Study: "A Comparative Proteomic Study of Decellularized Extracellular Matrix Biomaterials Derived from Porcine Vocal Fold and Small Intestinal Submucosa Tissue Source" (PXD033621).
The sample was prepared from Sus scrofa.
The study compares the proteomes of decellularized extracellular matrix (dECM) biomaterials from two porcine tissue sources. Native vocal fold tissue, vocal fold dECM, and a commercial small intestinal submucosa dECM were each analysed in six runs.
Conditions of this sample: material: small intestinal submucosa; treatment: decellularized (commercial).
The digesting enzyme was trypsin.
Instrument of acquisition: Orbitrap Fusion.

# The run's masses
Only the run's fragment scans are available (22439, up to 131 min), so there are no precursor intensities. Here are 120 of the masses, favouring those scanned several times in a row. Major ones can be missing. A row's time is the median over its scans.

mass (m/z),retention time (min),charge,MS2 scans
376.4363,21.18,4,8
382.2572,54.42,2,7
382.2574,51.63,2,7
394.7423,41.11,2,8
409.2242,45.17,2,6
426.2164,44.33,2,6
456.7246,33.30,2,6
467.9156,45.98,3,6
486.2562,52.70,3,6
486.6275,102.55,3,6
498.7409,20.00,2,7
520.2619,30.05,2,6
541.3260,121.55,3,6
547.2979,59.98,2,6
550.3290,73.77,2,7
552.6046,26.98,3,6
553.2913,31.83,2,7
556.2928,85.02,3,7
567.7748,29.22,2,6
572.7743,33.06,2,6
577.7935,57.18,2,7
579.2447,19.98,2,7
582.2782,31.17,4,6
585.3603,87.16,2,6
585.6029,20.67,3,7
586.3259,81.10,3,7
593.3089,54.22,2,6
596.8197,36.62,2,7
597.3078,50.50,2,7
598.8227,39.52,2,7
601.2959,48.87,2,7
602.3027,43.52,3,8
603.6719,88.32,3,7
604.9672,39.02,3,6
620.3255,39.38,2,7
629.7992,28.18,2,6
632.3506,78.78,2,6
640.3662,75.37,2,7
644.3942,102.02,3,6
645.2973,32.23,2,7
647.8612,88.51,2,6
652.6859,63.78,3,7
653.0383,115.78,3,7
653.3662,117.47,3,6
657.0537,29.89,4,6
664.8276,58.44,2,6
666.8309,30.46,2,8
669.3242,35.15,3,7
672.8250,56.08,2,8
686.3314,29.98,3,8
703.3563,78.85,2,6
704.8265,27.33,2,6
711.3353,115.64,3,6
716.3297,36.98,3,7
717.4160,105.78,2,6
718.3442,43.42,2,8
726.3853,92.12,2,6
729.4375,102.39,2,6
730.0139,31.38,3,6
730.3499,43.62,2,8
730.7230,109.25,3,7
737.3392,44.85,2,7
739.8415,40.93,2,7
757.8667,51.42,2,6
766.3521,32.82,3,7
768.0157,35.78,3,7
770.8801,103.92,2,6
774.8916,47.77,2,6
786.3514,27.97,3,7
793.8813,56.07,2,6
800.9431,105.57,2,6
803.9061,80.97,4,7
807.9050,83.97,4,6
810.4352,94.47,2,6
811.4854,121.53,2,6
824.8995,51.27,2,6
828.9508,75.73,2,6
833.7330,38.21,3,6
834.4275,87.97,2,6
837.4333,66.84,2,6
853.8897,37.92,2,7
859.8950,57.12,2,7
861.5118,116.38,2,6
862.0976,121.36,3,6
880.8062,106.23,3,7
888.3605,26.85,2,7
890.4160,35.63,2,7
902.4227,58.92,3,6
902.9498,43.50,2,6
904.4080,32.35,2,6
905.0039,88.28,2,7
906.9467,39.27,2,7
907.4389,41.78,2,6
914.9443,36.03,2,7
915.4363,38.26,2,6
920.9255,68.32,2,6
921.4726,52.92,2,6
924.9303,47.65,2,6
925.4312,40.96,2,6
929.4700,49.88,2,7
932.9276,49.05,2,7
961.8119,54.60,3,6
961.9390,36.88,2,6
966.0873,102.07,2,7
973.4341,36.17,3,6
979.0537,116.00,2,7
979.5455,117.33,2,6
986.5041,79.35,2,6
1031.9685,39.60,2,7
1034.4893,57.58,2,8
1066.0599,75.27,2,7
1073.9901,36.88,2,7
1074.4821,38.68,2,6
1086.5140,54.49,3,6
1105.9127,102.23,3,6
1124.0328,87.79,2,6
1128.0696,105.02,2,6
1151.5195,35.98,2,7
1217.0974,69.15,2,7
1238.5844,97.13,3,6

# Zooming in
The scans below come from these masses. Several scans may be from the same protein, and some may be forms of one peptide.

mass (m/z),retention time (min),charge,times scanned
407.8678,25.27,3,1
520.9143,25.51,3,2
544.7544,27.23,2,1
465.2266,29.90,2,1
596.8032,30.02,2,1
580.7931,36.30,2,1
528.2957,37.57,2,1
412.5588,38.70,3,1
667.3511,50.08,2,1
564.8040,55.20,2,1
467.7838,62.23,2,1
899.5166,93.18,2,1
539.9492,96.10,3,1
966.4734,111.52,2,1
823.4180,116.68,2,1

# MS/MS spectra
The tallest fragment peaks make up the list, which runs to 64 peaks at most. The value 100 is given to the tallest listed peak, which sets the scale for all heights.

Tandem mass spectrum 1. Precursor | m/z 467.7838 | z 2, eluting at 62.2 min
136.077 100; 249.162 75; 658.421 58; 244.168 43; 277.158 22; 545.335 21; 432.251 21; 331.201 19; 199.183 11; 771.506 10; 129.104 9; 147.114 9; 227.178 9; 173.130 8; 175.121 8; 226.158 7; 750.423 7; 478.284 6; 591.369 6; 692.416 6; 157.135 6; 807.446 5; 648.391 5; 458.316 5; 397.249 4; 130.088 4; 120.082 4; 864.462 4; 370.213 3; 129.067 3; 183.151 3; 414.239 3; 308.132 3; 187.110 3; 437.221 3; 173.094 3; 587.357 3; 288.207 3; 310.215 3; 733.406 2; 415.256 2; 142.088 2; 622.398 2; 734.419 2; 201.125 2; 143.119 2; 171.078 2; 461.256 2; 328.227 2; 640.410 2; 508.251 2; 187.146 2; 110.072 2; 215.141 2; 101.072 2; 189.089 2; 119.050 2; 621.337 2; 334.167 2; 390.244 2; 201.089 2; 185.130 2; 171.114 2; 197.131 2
Ions assigned:
m/z 147.114: y1+
m/z 244.168: y2+
m/z 331.201: y3+
m/z 432.251: y4+
m/z 545.335: y5+
m/z 658.421: y6+
m/z 771.506: y7+
m/z 277.158: b2+
m/z 390.244: b3+
m/z 129.104: y1-H2O+
m/z 130.088: y1-NH3+
m/z 226.158: y2-H2O+
m/z 414.239: y4-H2O+
m/z 640.410: y6-H2O+
m/z 249.162: a2+
m/z 171.078: internal TS-H2O
m/z 187.146: internal IT-CO
m/z 189.089: internal TS
m/z 197.131: internal IT-H2O
m/z 199.183: internal LL-CO
m/z 215.141: internal IT
m/z 227.178: internal LL
m/z 310.215: internal LIT-H2O
m/z 328.227: internal LIT
m/z 136.077: immonium Y
Proposed sequence: YLLITSPK
P(correct): 99%

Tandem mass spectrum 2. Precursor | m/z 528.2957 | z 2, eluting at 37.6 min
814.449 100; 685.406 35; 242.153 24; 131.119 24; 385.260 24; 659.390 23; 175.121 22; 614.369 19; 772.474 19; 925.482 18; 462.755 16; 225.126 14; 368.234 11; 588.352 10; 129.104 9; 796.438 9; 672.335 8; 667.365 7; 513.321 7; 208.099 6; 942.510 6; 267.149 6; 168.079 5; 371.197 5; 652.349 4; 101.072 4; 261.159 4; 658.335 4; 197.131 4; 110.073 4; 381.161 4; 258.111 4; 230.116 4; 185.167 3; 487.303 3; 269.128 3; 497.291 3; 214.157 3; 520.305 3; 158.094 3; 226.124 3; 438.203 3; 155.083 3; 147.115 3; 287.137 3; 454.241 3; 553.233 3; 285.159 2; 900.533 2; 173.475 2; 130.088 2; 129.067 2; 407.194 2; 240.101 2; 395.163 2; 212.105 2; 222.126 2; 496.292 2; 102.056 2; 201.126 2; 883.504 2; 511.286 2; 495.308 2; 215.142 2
Ions assigned:
m/z 175.121: y1+
m/z 385.260: y3+
m/z 513.321: y4+
m/z 614.369: y5+
m/z 685.406: y6+
m/z 814.449: y7+
m/z 942.510: y8+
m/z 242.153: b2+
m/z 371.197: b3+
m/z 158.094: y1-NH3+
m/z 368.234: y3-NH3+
m/z 495.308: y4-H2O+
m/z 496.292: y4-NH3+
m/z 796.438: y7-H2O+
m/z 925.482: y8-NH3+
m/z 462.755: y8-H2O++
m/z 225.126: b2-NH3+
m/z 214.157: a2+
m/z 212.105: internal TQ-H2O
m/z 230.116: internal TQ
m/z 240.101: internal QE-H2O
m/z 258.111: internal QE
m/z 101.072: immonium Q
m/z 102.056: immonium E
Proposed sequence: LQEATQPLR
P(correct): 99%

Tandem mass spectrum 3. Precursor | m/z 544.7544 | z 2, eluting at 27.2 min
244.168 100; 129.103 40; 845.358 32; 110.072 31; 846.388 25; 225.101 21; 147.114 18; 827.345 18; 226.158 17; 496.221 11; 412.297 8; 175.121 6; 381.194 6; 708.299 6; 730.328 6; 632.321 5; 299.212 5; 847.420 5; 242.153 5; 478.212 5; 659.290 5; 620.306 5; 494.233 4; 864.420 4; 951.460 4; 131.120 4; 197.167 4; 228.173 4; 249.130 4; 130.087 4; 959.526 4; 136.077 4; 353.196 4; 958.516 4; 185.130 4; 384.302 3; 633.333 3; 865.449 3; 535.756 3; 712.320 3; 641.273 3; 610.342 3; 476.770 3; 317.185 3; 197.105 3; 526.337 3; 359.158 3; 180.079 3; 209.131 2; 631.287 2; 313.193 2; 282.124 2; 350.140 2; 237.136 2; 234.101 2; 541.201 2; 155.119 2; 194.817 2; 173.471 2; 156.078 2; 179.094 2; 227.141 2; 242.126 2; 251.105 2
Ions assigned:
m/z 147.114: y1+
m/z 244.168: y2+
m/z 864.420: y8+
m/z 951.460: y9+
m/z 225.101: b2+
m/z 282.124: b3+
m/z 381.194: b4+
m/z 496.221: b5+
m/z 659.290: b6+
m/z 730.328: b7+
m/z 845.358: b8+
m/z 129.103: y1-H2O+
m/z 130.087: y1-NH3+
m/z 226.158: y2-H2O+
m/z 227.141: y2-NH3+
m/z 478.212: b5-H2O+
m/z 641.273: b6-H2O+
m/z 712.320: b7-H2O+
m/z 827.345: b8-H2O+
m/z 197.105: a2+
m/z 353.196: a4+
m/z 535.756: precursor-H2O++
m/z 350.140: internal DYA
m/z 110.072: immonium H
m/z 136.077: immonium Y
Proposed sequence: HSGVDYADPK
P(correct): 99%

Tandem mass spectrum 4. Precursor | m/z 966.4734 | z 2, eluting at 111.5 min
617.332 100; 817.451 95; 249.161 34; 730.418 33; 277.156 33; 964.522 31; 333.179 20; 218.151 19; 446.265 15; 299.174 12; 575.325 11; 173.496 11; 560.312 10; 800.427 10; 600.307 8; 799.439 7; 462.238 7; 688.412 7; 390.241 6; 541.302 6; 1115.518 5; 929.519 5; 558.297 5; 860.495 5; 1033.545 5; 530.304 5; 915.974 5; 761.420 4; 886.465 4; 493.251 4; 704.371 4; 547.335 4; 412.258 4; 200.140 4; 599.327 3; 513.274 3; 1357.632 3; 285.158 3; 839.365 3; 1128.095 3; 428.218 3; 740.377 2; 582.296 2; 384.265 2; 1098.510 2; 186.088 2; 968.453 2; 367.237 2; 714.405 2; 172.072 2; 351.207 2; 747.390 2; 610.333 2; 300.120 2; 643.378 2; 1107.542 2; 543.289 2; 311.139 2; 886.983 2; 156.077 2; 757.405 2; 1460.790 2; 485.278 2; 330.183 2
Ions assigned:
m/z 218.151: y2+
m/z 333.179: y3+
m/z 446.265: y4+
m/z 560.312: y5+
m/z 617.332: y6+
m/z 730.418: y7+
m/z 964.522: y9+
m/z 1357.632: y12+
m/z 277.156: b2+
m/z 390.241: b3+
m/z 575.325: b5+
m/z 688.412: b6+
m/z 817.451: b7+
m/z 968.453: b8+
m/z 1115.518: b9+
m/z 200.140: y2-H2O+
m/z 543.289: y5-NH3+
m/z 599.327: y6-H2O+
m/z 600.307: y6-NH3+
m/z 558.297: b5-NH3+
m/z 799.439: b7-H2O+
m/z 800.427: b7-NH3+
m/z 1098.510: b9-NH3+
m/z 249.161: a2+
m/z 172.072: internal GN
m/z 186.088: internal GQ
m/z 285.158: internal LGN
m/z 299.174: internal LGQ
m/z 412.258: internal LGQL
m/z 428.218: internal GQLE
m/z 462.238: internal YLGQ
Proposed sequence: IYLGQLEC[Trioxidation]FSLGNLDAK
P(correct): 90%

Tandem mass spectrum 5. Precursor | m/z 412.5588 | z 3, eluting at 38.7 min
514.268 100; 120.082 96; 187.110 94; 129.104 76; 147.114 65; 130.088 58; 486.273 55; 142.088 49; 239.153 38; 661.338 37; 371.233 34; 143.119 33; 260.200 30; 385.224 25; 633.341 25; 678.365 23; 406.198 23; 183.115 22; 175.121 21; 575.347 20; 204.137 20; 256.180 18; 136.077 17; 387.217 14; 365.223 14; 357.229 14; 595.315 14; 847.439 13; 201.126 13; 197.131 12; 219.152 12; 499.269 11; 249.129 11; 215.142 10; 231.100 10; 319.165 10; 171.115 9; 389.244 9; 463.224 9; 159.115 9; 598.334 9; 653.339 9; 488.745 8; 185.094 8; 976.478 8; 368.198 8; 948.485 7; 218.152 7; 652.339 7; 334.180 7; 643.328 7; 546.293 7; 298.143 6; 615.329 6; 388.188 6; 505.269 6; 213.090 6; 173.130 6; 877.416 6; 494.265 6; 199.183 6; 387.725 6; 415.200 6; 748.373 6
Ions assigned:
m/z 147.114: y1+
m/z 260.200: y2+
m/z 389.244: y3+
m/z 575.347: y4+
m/z 256.180: b2+
m/z 385.224: b3+
m/z 514.268: b4+
m/z 661.338: b5+
m/z 847.439: b6+
m/z 976.478: b7+
m/z 488.745: b7++
m/z 129.104: y1-H2O+
m/z 130.088: y1-NH3+
m/z 371.233: y3-H2O+
m/z 239.153: b2-NH3+
m/z 368.198: b3-NH3+
m/z 643.328: b5-H2O+
m/z 357.229: a3+
m/z 486.273: a4+
m/z 633.341: a5+
m/z 948.485: a7+
m/z 334.180: internal FK[Carboxymethyl]
m/z 415.200: internal REE
m/z 463.224: internal EFK[Carboxymethyl]
m/z 120.082: immonium F
Proposed sequence: VREEFK[Carboxymethyl]ELK
P(correct): 75%

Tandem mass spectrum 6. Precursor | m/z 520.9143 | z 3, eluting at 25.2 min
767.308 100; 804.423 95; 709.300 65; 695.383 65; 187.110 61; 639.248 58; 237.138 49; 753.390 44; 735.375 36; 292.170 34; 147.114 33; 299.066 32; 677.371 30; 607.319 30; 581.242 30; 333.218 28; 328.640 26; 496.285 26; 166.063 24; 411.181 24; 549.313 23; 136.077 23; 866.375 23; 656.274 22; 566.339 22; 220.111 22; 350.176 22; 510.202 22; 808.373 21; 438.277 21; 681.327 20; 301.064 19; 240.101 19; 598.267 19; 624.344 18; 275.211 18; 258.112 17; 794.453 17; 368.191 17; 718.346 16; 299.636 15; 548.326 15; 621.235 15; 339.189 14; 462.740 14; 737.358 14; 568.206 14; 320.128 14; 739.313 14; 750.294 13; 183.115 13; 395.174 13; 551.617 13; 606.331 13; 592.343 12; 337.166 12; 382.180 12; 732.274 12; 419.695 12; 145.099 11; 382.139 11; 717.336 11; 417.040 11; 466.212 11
Ions assigned: none made
Proposed sequence: no confident match

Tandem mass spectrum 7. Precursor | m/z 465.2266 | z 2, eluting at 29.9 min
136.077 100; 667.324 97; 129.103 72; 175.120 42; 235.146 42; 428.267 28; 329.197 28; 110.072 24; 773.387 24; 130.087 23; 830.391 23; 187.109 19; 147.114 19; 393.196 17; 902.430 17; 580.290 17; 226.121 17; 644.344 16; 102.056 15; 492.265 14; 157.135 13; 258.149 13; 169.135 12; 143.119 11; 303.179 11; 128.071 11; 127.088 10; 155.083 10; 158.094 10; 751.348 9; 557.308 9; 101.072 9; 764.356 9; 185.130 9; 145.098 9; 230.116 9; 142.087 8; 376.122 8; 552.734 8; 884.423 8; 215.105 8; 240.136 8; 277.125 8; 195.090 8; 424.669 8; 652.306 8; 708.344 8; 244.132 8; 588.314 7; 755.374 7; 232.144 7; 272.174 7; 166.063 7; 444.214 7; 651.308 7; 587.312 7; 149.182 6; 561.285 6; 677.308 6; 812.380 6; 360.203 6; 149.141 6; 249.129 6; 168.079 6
Ions assigned:
m/z 175.120: y1+
m/z 232.144: y2+
m/z 360.203: y3+
m/z 580.290: y5+
m/z 667.324: y6+
m/z 830.391: y7+
m/z 158.094: y1-NH3+
m/z 812.380: y7-H2O+
m/z 235.146: a2+
m/z 101.072: immonium Q
m/z 136.077: immonium Y
Proposed sequence: VYSGYQGR
P(correct): 99%

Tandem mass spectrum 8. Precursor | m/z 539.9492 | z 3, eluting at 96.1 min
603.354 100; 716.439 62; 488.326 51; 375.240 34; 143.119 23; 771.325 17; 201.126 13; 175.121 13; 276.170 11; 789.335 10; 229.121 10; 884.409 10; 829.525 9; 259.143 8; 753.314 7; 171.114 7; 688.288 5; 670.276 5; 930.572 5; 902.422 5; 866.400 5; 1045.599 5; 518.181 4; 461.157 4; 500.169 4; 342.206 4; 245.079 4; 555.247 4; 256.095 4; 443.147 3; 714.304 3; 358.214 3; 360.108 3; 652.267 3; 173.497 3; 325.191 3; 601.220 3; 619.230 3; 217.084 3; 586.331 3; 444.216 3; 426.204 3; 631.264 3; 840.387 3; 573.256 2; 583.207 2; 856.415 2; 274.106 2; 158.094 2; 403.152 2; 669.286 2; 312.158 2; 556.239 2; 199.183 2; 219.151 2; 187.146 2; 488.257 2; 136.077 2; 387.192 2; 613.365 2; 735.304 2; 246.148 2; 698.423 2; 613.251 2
Ions assigned:
m/z 175.121: y1+
m/z 276.170: y2+
m/z 375.240: y3+
m/z 488.326: y4+
m/z 603.354: y5+
m/z 716.439: y6+
m/z 829.525: y7+
m/z 930.572: y8+
m/z 1045.599: y9+
m/z 171.114: b2+
m/z 444.216: b5+
m/z 573.256: b6+
m/z 688.288: b7+
m/z 789.335: b8+
m/z 902.422: b9+
m/z 158.094: y1-NH3+
m/z 259.143: y2-NH3+
m/z 358.214: y3-NH3+
m/z 586.331: y5-NH3+
m/z 698.423: y6-H2O+
m/z 426.204: b5-H2O+
m/z 555.247: b6-H2O+
m/z 670.276: b7-H2O+
m/z 771.325: b8-H2O+
m/z 884.409: b9-H2O+
m/z 143.119: a2+
m/z 201.126: internal VT
m/z 217.084: internal TD
m/z 229.121: internal ID
m/z 245.079: internal DE
m/z 256.095: internal GTD-H2O
m/z 274.106: internal GTD
m/z 342.206: internal IID
m/z 360.108: internal DED
m/z 387.192: internal LGTD
m/z 403.152: internal GTDE
m/z 461.157: internal TDED
Proposed sequence: GLGTDEDTIIDIVTR
P(correct): 99%

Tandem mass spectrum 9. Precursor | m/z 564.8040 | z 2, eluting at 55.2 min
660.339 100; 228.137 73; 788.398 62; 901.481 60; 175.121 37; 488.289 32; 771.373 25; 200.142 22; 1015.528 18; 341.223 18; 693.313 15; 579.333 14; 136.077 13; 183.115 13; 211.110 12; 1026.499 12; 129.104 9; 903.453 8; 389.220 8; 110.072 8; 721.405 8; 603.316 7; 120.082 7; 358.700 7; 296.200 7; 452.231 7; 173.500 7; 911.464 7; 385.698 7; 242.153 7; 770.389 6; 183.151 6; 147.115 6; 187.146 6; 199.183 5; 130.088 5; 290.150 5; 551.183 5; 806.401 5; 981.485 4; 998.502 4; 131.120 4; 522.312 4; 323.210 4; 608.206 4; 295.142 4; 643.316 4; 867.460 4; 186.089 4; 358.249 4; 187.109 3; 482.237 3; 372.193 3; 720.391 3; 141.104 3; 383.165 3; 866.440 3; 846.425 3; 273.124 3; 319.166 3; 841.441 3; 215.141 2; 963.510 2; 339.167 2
Ions assigned:
m/z 175.121: y1+
m/z 290.150: y2+
m/z 389.220: y3+
m/z 488.289: y4+
m/z 603.316: y5+
m/z 660.339: y6+
m/z 788.398: y7+
m/z 901.481: y8+
m/z 1015.528: y9+
m/z 228.137: b2+
m/z 341.223: b3+
m/z 273.124: y2-NH3+
m/z 372.193: y3-NH3+
m/z 643.316: y6-NH3+
m/z 770.389: y7-H2O+
m/z 771.373: y7-NH3+
m/z 385.698: y7-H2O++
m/z 998.502: y9-NH3+
m/z 211.110: b2-NH3+
m/z 323.210: b3-H2O+
m/z 200.142: a2+
m/z 186.089: internal QG
m/z 242.153: internal LQ
Proposed sequence: INLQGDVVDR
P(correct): 99%

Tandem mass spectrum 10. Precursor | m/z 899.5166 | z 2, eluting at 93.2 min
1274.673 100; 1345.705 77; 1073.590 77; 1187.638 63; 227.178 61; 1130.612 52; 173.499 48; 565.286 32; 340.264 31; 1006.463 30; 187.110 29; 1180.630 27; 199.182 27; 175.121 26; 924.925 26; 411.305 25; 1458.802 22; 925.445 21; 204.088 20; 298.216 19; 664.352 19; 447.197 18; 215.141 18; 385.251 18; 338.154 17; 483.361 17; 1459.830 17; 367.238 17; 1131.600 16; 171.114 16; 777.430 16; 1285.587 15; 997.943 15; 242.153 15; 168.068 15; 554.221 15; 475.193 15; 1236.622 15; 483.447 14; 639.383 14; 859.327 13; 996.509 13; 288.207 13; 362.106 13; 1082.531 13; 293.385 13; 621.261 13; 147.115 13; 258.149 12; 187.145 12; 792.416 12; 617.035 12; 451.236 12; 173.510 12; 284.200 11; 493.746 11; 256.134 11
Ions assigned:
m/z 175.121: y1+
m/z 338.154: y2+
m/z 451.236: y3+
m/z 565.286: y4+
m/z 664.352: y5+
m/z 777.430: y6+
m/z 1073.590: y9+
m/z 1130.612: y10+
m/z 1187.638: y11+
m/z 1274.673: y12+
m/z 1345.705: y13+
m/z 1458.802: y14+
m/z 227.178: b2+
m/z 340.264: b3+
m/z 199.182: a2+
m/z 284.200: internal ALV
m/z 298.216: internal ILA
m/z 385.251: internal ILAS
m/z 411.305: internal IILA
Proposed sequence: LIILASGGPQALVNIM[Dioxidation]R
P(correct): 90%

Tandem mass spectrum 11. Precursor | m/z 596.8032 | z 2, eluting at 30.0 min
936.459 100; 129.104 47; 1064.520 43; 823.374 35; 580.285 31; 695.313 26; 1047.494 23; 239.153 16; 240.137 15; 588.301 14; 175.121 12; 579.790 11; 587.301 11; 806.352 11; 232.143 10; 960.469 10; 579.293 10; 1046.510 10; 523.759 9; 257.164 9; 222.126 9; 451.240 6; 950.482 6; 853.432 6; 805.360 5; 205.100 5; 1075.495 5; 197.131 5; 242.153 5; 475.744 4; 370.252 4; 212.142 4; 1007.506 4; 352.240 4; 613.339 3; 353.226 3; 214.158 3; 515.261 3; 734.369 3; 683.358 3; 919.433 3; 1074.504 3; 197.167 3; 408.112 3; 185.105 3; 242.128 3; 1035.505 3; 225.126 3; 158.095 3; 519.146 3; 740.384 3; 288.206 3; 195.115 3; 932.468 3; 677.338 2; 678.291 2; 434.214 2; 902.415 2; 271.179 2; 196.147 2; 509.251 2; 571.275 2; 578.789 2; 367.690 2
Ions assigned:
m/z 175.121: y1+
m/z 288.206: y2+
m/z 451.240: y3+
m/z 580.285: y4+
m/z 695.313: y5+
m/z 823.374: y6+
m/z 936.459: y7+
m/z 1064.520: y8+
m/z 257.164: b2+
m/z 370.252: b3+
m/z 613.339: b5+
m/z 158.095: y1-NH3+
m/z 271.179: y2-NH3+
m/z 434.214: y3-NH3+
m/z 678.291: y5-NH3+
m/z 805.360: y6-H2O+
m/z 806.352: y6-NH3+
m/z 919.433: y7-NH3+
m/z 1046.510: y8-H2O+
m/z 1047.494: y8-NH3+
m/z 523.759: y8-H2O++
m/z 239.153: b2-H2O+
m/z 240.137: b2-NH3+
m/z 352.240: b3-H2O+
m/z 353.226: b3-NH3+
m/z 588.301: precursor-NH3++
m/z 214.158: internal QL-CO
m/z 242.153: internal QL
m/z 408.112: internal DEM[Dioxidation]
Proposed sequence: KQLQDEM[Dioxidation]LR
P(correct): 90%

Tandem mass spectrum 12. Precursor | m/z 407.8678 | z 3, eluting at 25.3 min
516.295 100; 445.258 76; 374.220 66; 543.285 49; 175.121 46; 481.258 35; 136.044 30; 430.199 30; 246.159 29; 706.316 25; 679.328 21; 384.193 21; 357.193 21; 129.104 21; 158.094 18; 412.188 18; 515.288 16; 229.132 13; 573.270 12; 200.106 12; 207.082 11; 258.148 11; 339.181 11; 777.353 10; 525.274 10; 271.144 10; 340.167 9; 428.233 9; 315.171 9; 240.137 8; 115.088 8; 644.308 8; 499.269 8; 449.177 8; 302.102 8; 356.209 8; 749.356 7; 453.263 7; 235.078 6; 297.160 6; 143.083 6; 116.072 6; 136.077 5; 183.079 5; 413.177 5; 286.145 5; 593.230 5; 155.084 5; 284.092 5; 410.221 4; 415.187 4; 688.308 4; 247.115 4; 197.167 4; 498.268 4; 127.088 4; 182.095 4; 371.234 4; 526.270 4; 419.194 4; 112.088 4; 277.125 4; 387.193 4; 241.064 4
Ions assigned:
m/z 175.121: y1+
m/z 246.159: y2+
m/z 374.220: y3+
m/z 445.258: y4+
m/z 516.295: y5+
m/z 679.328: y6+
m/z 340.167: y6++
m/z 258.148: b2+
m/z 315.171: b3+
m/z 430.199: b4+
m/z 543.285: b5+
m/z 706.316: b6+
m/z 777.353: b7+
m/z 158.094: y1-NH3+
m/z 229.132: y2-NH3+
m/z 356.209: y3-H2O+
m/z 357.193: y3-NH3+
m/z 428.233: y4-NH3+
m/z 499.269: y5-NH3+
m/z 240.137: b2-H2O+
m/z 297.160: b3-H2O+
m/z 412.188: b4-H2O+
m/z 525.274: b5-H2O+
m/z 688.308: b6-H2O+
m/z 515.288: a5+
m/z 749.356: a7+
m/z 115.088: internal AA-CO
m/z 143.083: internal AA
m/z 200.106: internal AQ
m/z 207.082: internal M[Dioxidation]A-CO
m/z 235.078: internal M[Dioxidation]A
m/z 271.144: internal AAQ
m/z 277.125: internal LM[Dioxidation]
m/z 284.092: internal EGD-H2O
m/z 286.145: internal GDL
m/z 302.102: internal EGD
m/z 415.187: internal EGDL
m/z 449.177: internal GDLM[Dioxidation]
m/z 112.088: immonium R-NH3
Proposed sequence: KEGDLM[Dioxidation]AAQAR
P(correct): 90%

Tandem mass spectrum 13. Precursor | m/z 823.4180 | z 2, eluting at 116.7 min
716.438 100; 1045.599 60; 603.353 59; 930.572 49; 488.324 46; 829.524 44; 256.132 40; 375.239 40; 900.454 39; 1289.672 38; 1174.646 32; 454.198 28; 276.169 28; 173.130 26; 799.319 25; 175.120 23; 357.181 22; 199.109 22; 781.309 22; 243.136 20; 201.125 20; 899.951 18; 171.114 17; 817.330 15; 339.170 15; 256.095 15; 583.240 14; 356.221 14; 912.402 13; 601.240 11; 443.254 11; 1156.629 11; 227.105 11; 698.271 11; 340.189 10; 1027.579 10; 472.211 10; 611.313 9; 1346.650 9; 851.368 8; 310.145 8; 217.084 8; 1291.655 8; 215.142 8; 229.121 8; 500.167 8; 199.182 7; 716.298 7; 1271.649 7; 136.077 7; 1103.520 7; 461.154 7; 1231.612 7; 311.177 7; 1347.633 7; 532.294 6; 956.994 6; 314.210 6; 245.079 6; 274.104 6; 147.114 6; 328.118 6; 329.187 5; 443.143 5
Compared with scan 8, this peptide measures about 28.00 Da heavier. Shared peaks include scan 8's y2+, y3+, y4+, y5+, y6+, y7+, y8+ and y9+. Shifted by that mass: scan 8's b2+ to 199.109, b5+ to 472.211, b8+ to 817.330.
Ions assigned:
m/z 175.120: y1+
m/z 276.169: y2+
m/z 375.239: y3+
m/z 488.324: y4+
m/z 603.353: y5+
m/z 716.438: y6+
m/z 829.524: y7+
m/z 930.572: y8+
m/z 1045.599: y9+
m/z 1174.646: y10+
m/z 1289.672: y11+
m/z 199.109: b2+
m/z 256.132: b3+
m/z 357.181: b4+
m/z 472.211: b5+
m/z 817.330: b8+
m/z 1156.629: y10-H2O+
m/z 339.170: b4-H2O+
m/z 454.198: b5-H2O+
m/z 583.240: b6-H2O+
m/z 698.271: b7-H2O+
m/z 799.319: b8-H2O+
m/z 912.402: b9-H2O+
m/z 171.114: a2+
m/z 329.187: a4+
m/z 173.130: internal VT-CO
m/z 201.125: internal VT
m/z 215.142: internal TI
m/z 217.084: internal TD
m/z 229.121: internal ID
m/z 245.079: internal DE
m/z 256.095: internal GTD-H2O
m/z 274.104: internal GTD
m/z 314.210: internal IVT
m/z 443.254: internal DTII
m/z 461.154: internal TDED
Proposed sequence: [Formyl]-GLGTDEDTIIDIVTR
P(correct): 85%

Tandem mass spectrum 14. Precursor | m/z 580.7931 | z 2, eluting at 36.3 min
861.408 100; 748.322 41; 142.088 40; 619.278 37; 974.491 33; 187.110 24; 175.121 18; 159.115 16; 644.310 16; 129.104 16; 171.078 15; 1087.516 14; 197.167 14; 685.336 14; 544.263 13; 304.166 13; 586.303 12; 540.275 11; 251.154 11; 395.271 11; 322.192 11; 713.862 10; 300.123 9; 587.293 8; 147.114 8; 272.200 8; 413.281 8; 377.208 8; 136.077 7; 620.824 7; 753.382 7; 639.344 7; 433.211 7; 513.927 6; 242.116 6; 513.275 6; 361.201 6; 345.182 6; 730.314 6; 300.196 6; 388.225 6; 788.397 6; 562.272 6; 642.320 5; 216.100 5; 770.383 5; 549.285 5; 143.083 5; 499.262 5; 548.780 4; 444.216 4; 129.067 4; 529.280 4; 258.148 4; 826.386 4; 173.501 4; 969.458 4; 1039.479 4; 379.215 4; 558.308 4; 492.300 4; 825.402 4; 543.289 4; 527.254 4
Ions assigned:
m/z 175.121: y1+
m/z 304.166: y2+
m/z 433.211: y3+
m/z 619.278: y5+
m/z 748.322: y6+
m/z 861.408: y7+
m/z 974.491: y8+
m/z 300.196: b2+
m/z 413.281: b3+
m/z 730.314: y6-H2O+
m/z 395.271: b3-H2O+
m/z 969.458: b8-NH3+
m/z 159.115: a1+
m/z 272.200: a2+
Proposed sequence: K[Carboxymethyl]LLEGEEER
P(correct): 75%

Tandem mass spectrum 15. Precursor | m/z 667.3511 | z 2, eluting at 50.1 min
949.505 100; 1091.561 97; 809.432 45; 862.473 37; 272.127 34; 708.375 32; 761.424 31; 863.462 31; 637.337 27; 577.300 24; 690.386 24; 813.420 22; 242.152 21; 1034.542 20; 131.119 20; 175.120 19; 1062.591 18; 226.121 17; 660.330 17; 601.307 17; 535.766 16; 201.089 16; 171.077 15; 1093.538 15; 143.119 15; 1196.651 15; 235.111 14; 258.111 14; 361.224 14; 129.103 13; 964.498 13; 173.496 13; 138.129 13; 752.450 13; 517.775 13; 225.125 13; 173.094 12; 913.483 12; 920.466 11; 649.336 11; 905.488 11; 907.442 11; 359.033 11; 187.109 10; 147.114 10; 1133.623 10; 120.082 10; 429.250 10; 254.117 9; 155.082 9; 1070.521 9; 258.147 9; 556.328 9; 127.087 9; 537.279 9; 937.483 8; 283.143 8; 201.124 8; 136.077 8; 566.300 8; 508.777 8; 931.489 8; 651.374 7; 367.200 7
Ions assigned:
m/z 175.120: y1+
m/z 361.224: y2+
m/z 577.300: y4+
m/z 690.386: y5+
m/z 761.424: y6+
m/z 862.473: y7+
m/z 949.505: y8+
m/z 1062.591: y9+
m/z 1133.623: y10+
m/z 201.089: b2+
m/z 272.127: b3+
m/z 931.489: y8-H2O+
m/z 254.117: b3-H2O+
m/z 367.200: b4-H2O+
m/z 173.094: a2+
Proposed sequence: EAALSTALSEK[Carboxymethyl]R
P(correct): 75%

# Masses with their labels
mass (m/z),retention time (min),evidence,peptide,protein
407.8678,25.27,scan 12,KEGDLM[Dioxidation]AAQAR,LMNA
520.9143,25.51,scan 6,unlabelled,-
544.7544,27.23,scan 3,HSGVDYADPK,CAV2
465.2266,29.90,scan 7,VYSGYQGR,DDX21
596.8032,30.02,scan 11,KQLQDEM[Dioxidation]LR,LMNA
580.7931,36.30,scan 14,K[Carboxymethyl]LLEGEEER (uncertain),"LMNA, if the peptide is right"
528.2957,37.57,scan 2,LQEATQPLR,AOC1
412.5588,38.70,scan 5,VREEFK[Carboxymethyl]ELK (uncertain),"LMNA, if the peptide is right"
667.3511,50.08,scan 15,EAALSTALSEK[Carboxymethyl]R (uncertain),"LMNA, if the peptide is right"
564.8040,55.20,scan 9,INLQGDVVDR,Alpha-adducin (A0A480Q1X5)
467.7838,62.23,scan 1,YLLITSPK,AOC1
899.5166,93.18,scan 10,LIILASGGPQALVNIM[Dioxidation]R,CTNNB1
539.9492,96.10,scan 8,GLGTDEDTIIDIVTR,Annexin (A0A8D0RSK3)
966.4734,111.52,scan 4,IYLGQLEC[Trioxidation]FSLGNLDAK,GMDS
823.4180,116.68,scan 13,[Formyl]-GLGTDEDTIIDIVTR,Annexin (A0A8D0RSK3)

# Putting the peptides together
- Scans 1 and 2: 2 peptides of Diamine oxidase [copper-containing] (AOC1, Q9TRC7). These scans cover residues 160-168 and 579-586 of its 755 residues.
- Scans 11 and 12: 2 peptides of Prelamin-A/C (LMNA, Q3ZD69). These scans cover residues 123-133 and 181-189 of its 664 residues. Scans 5, 14 and 15 may belong here too.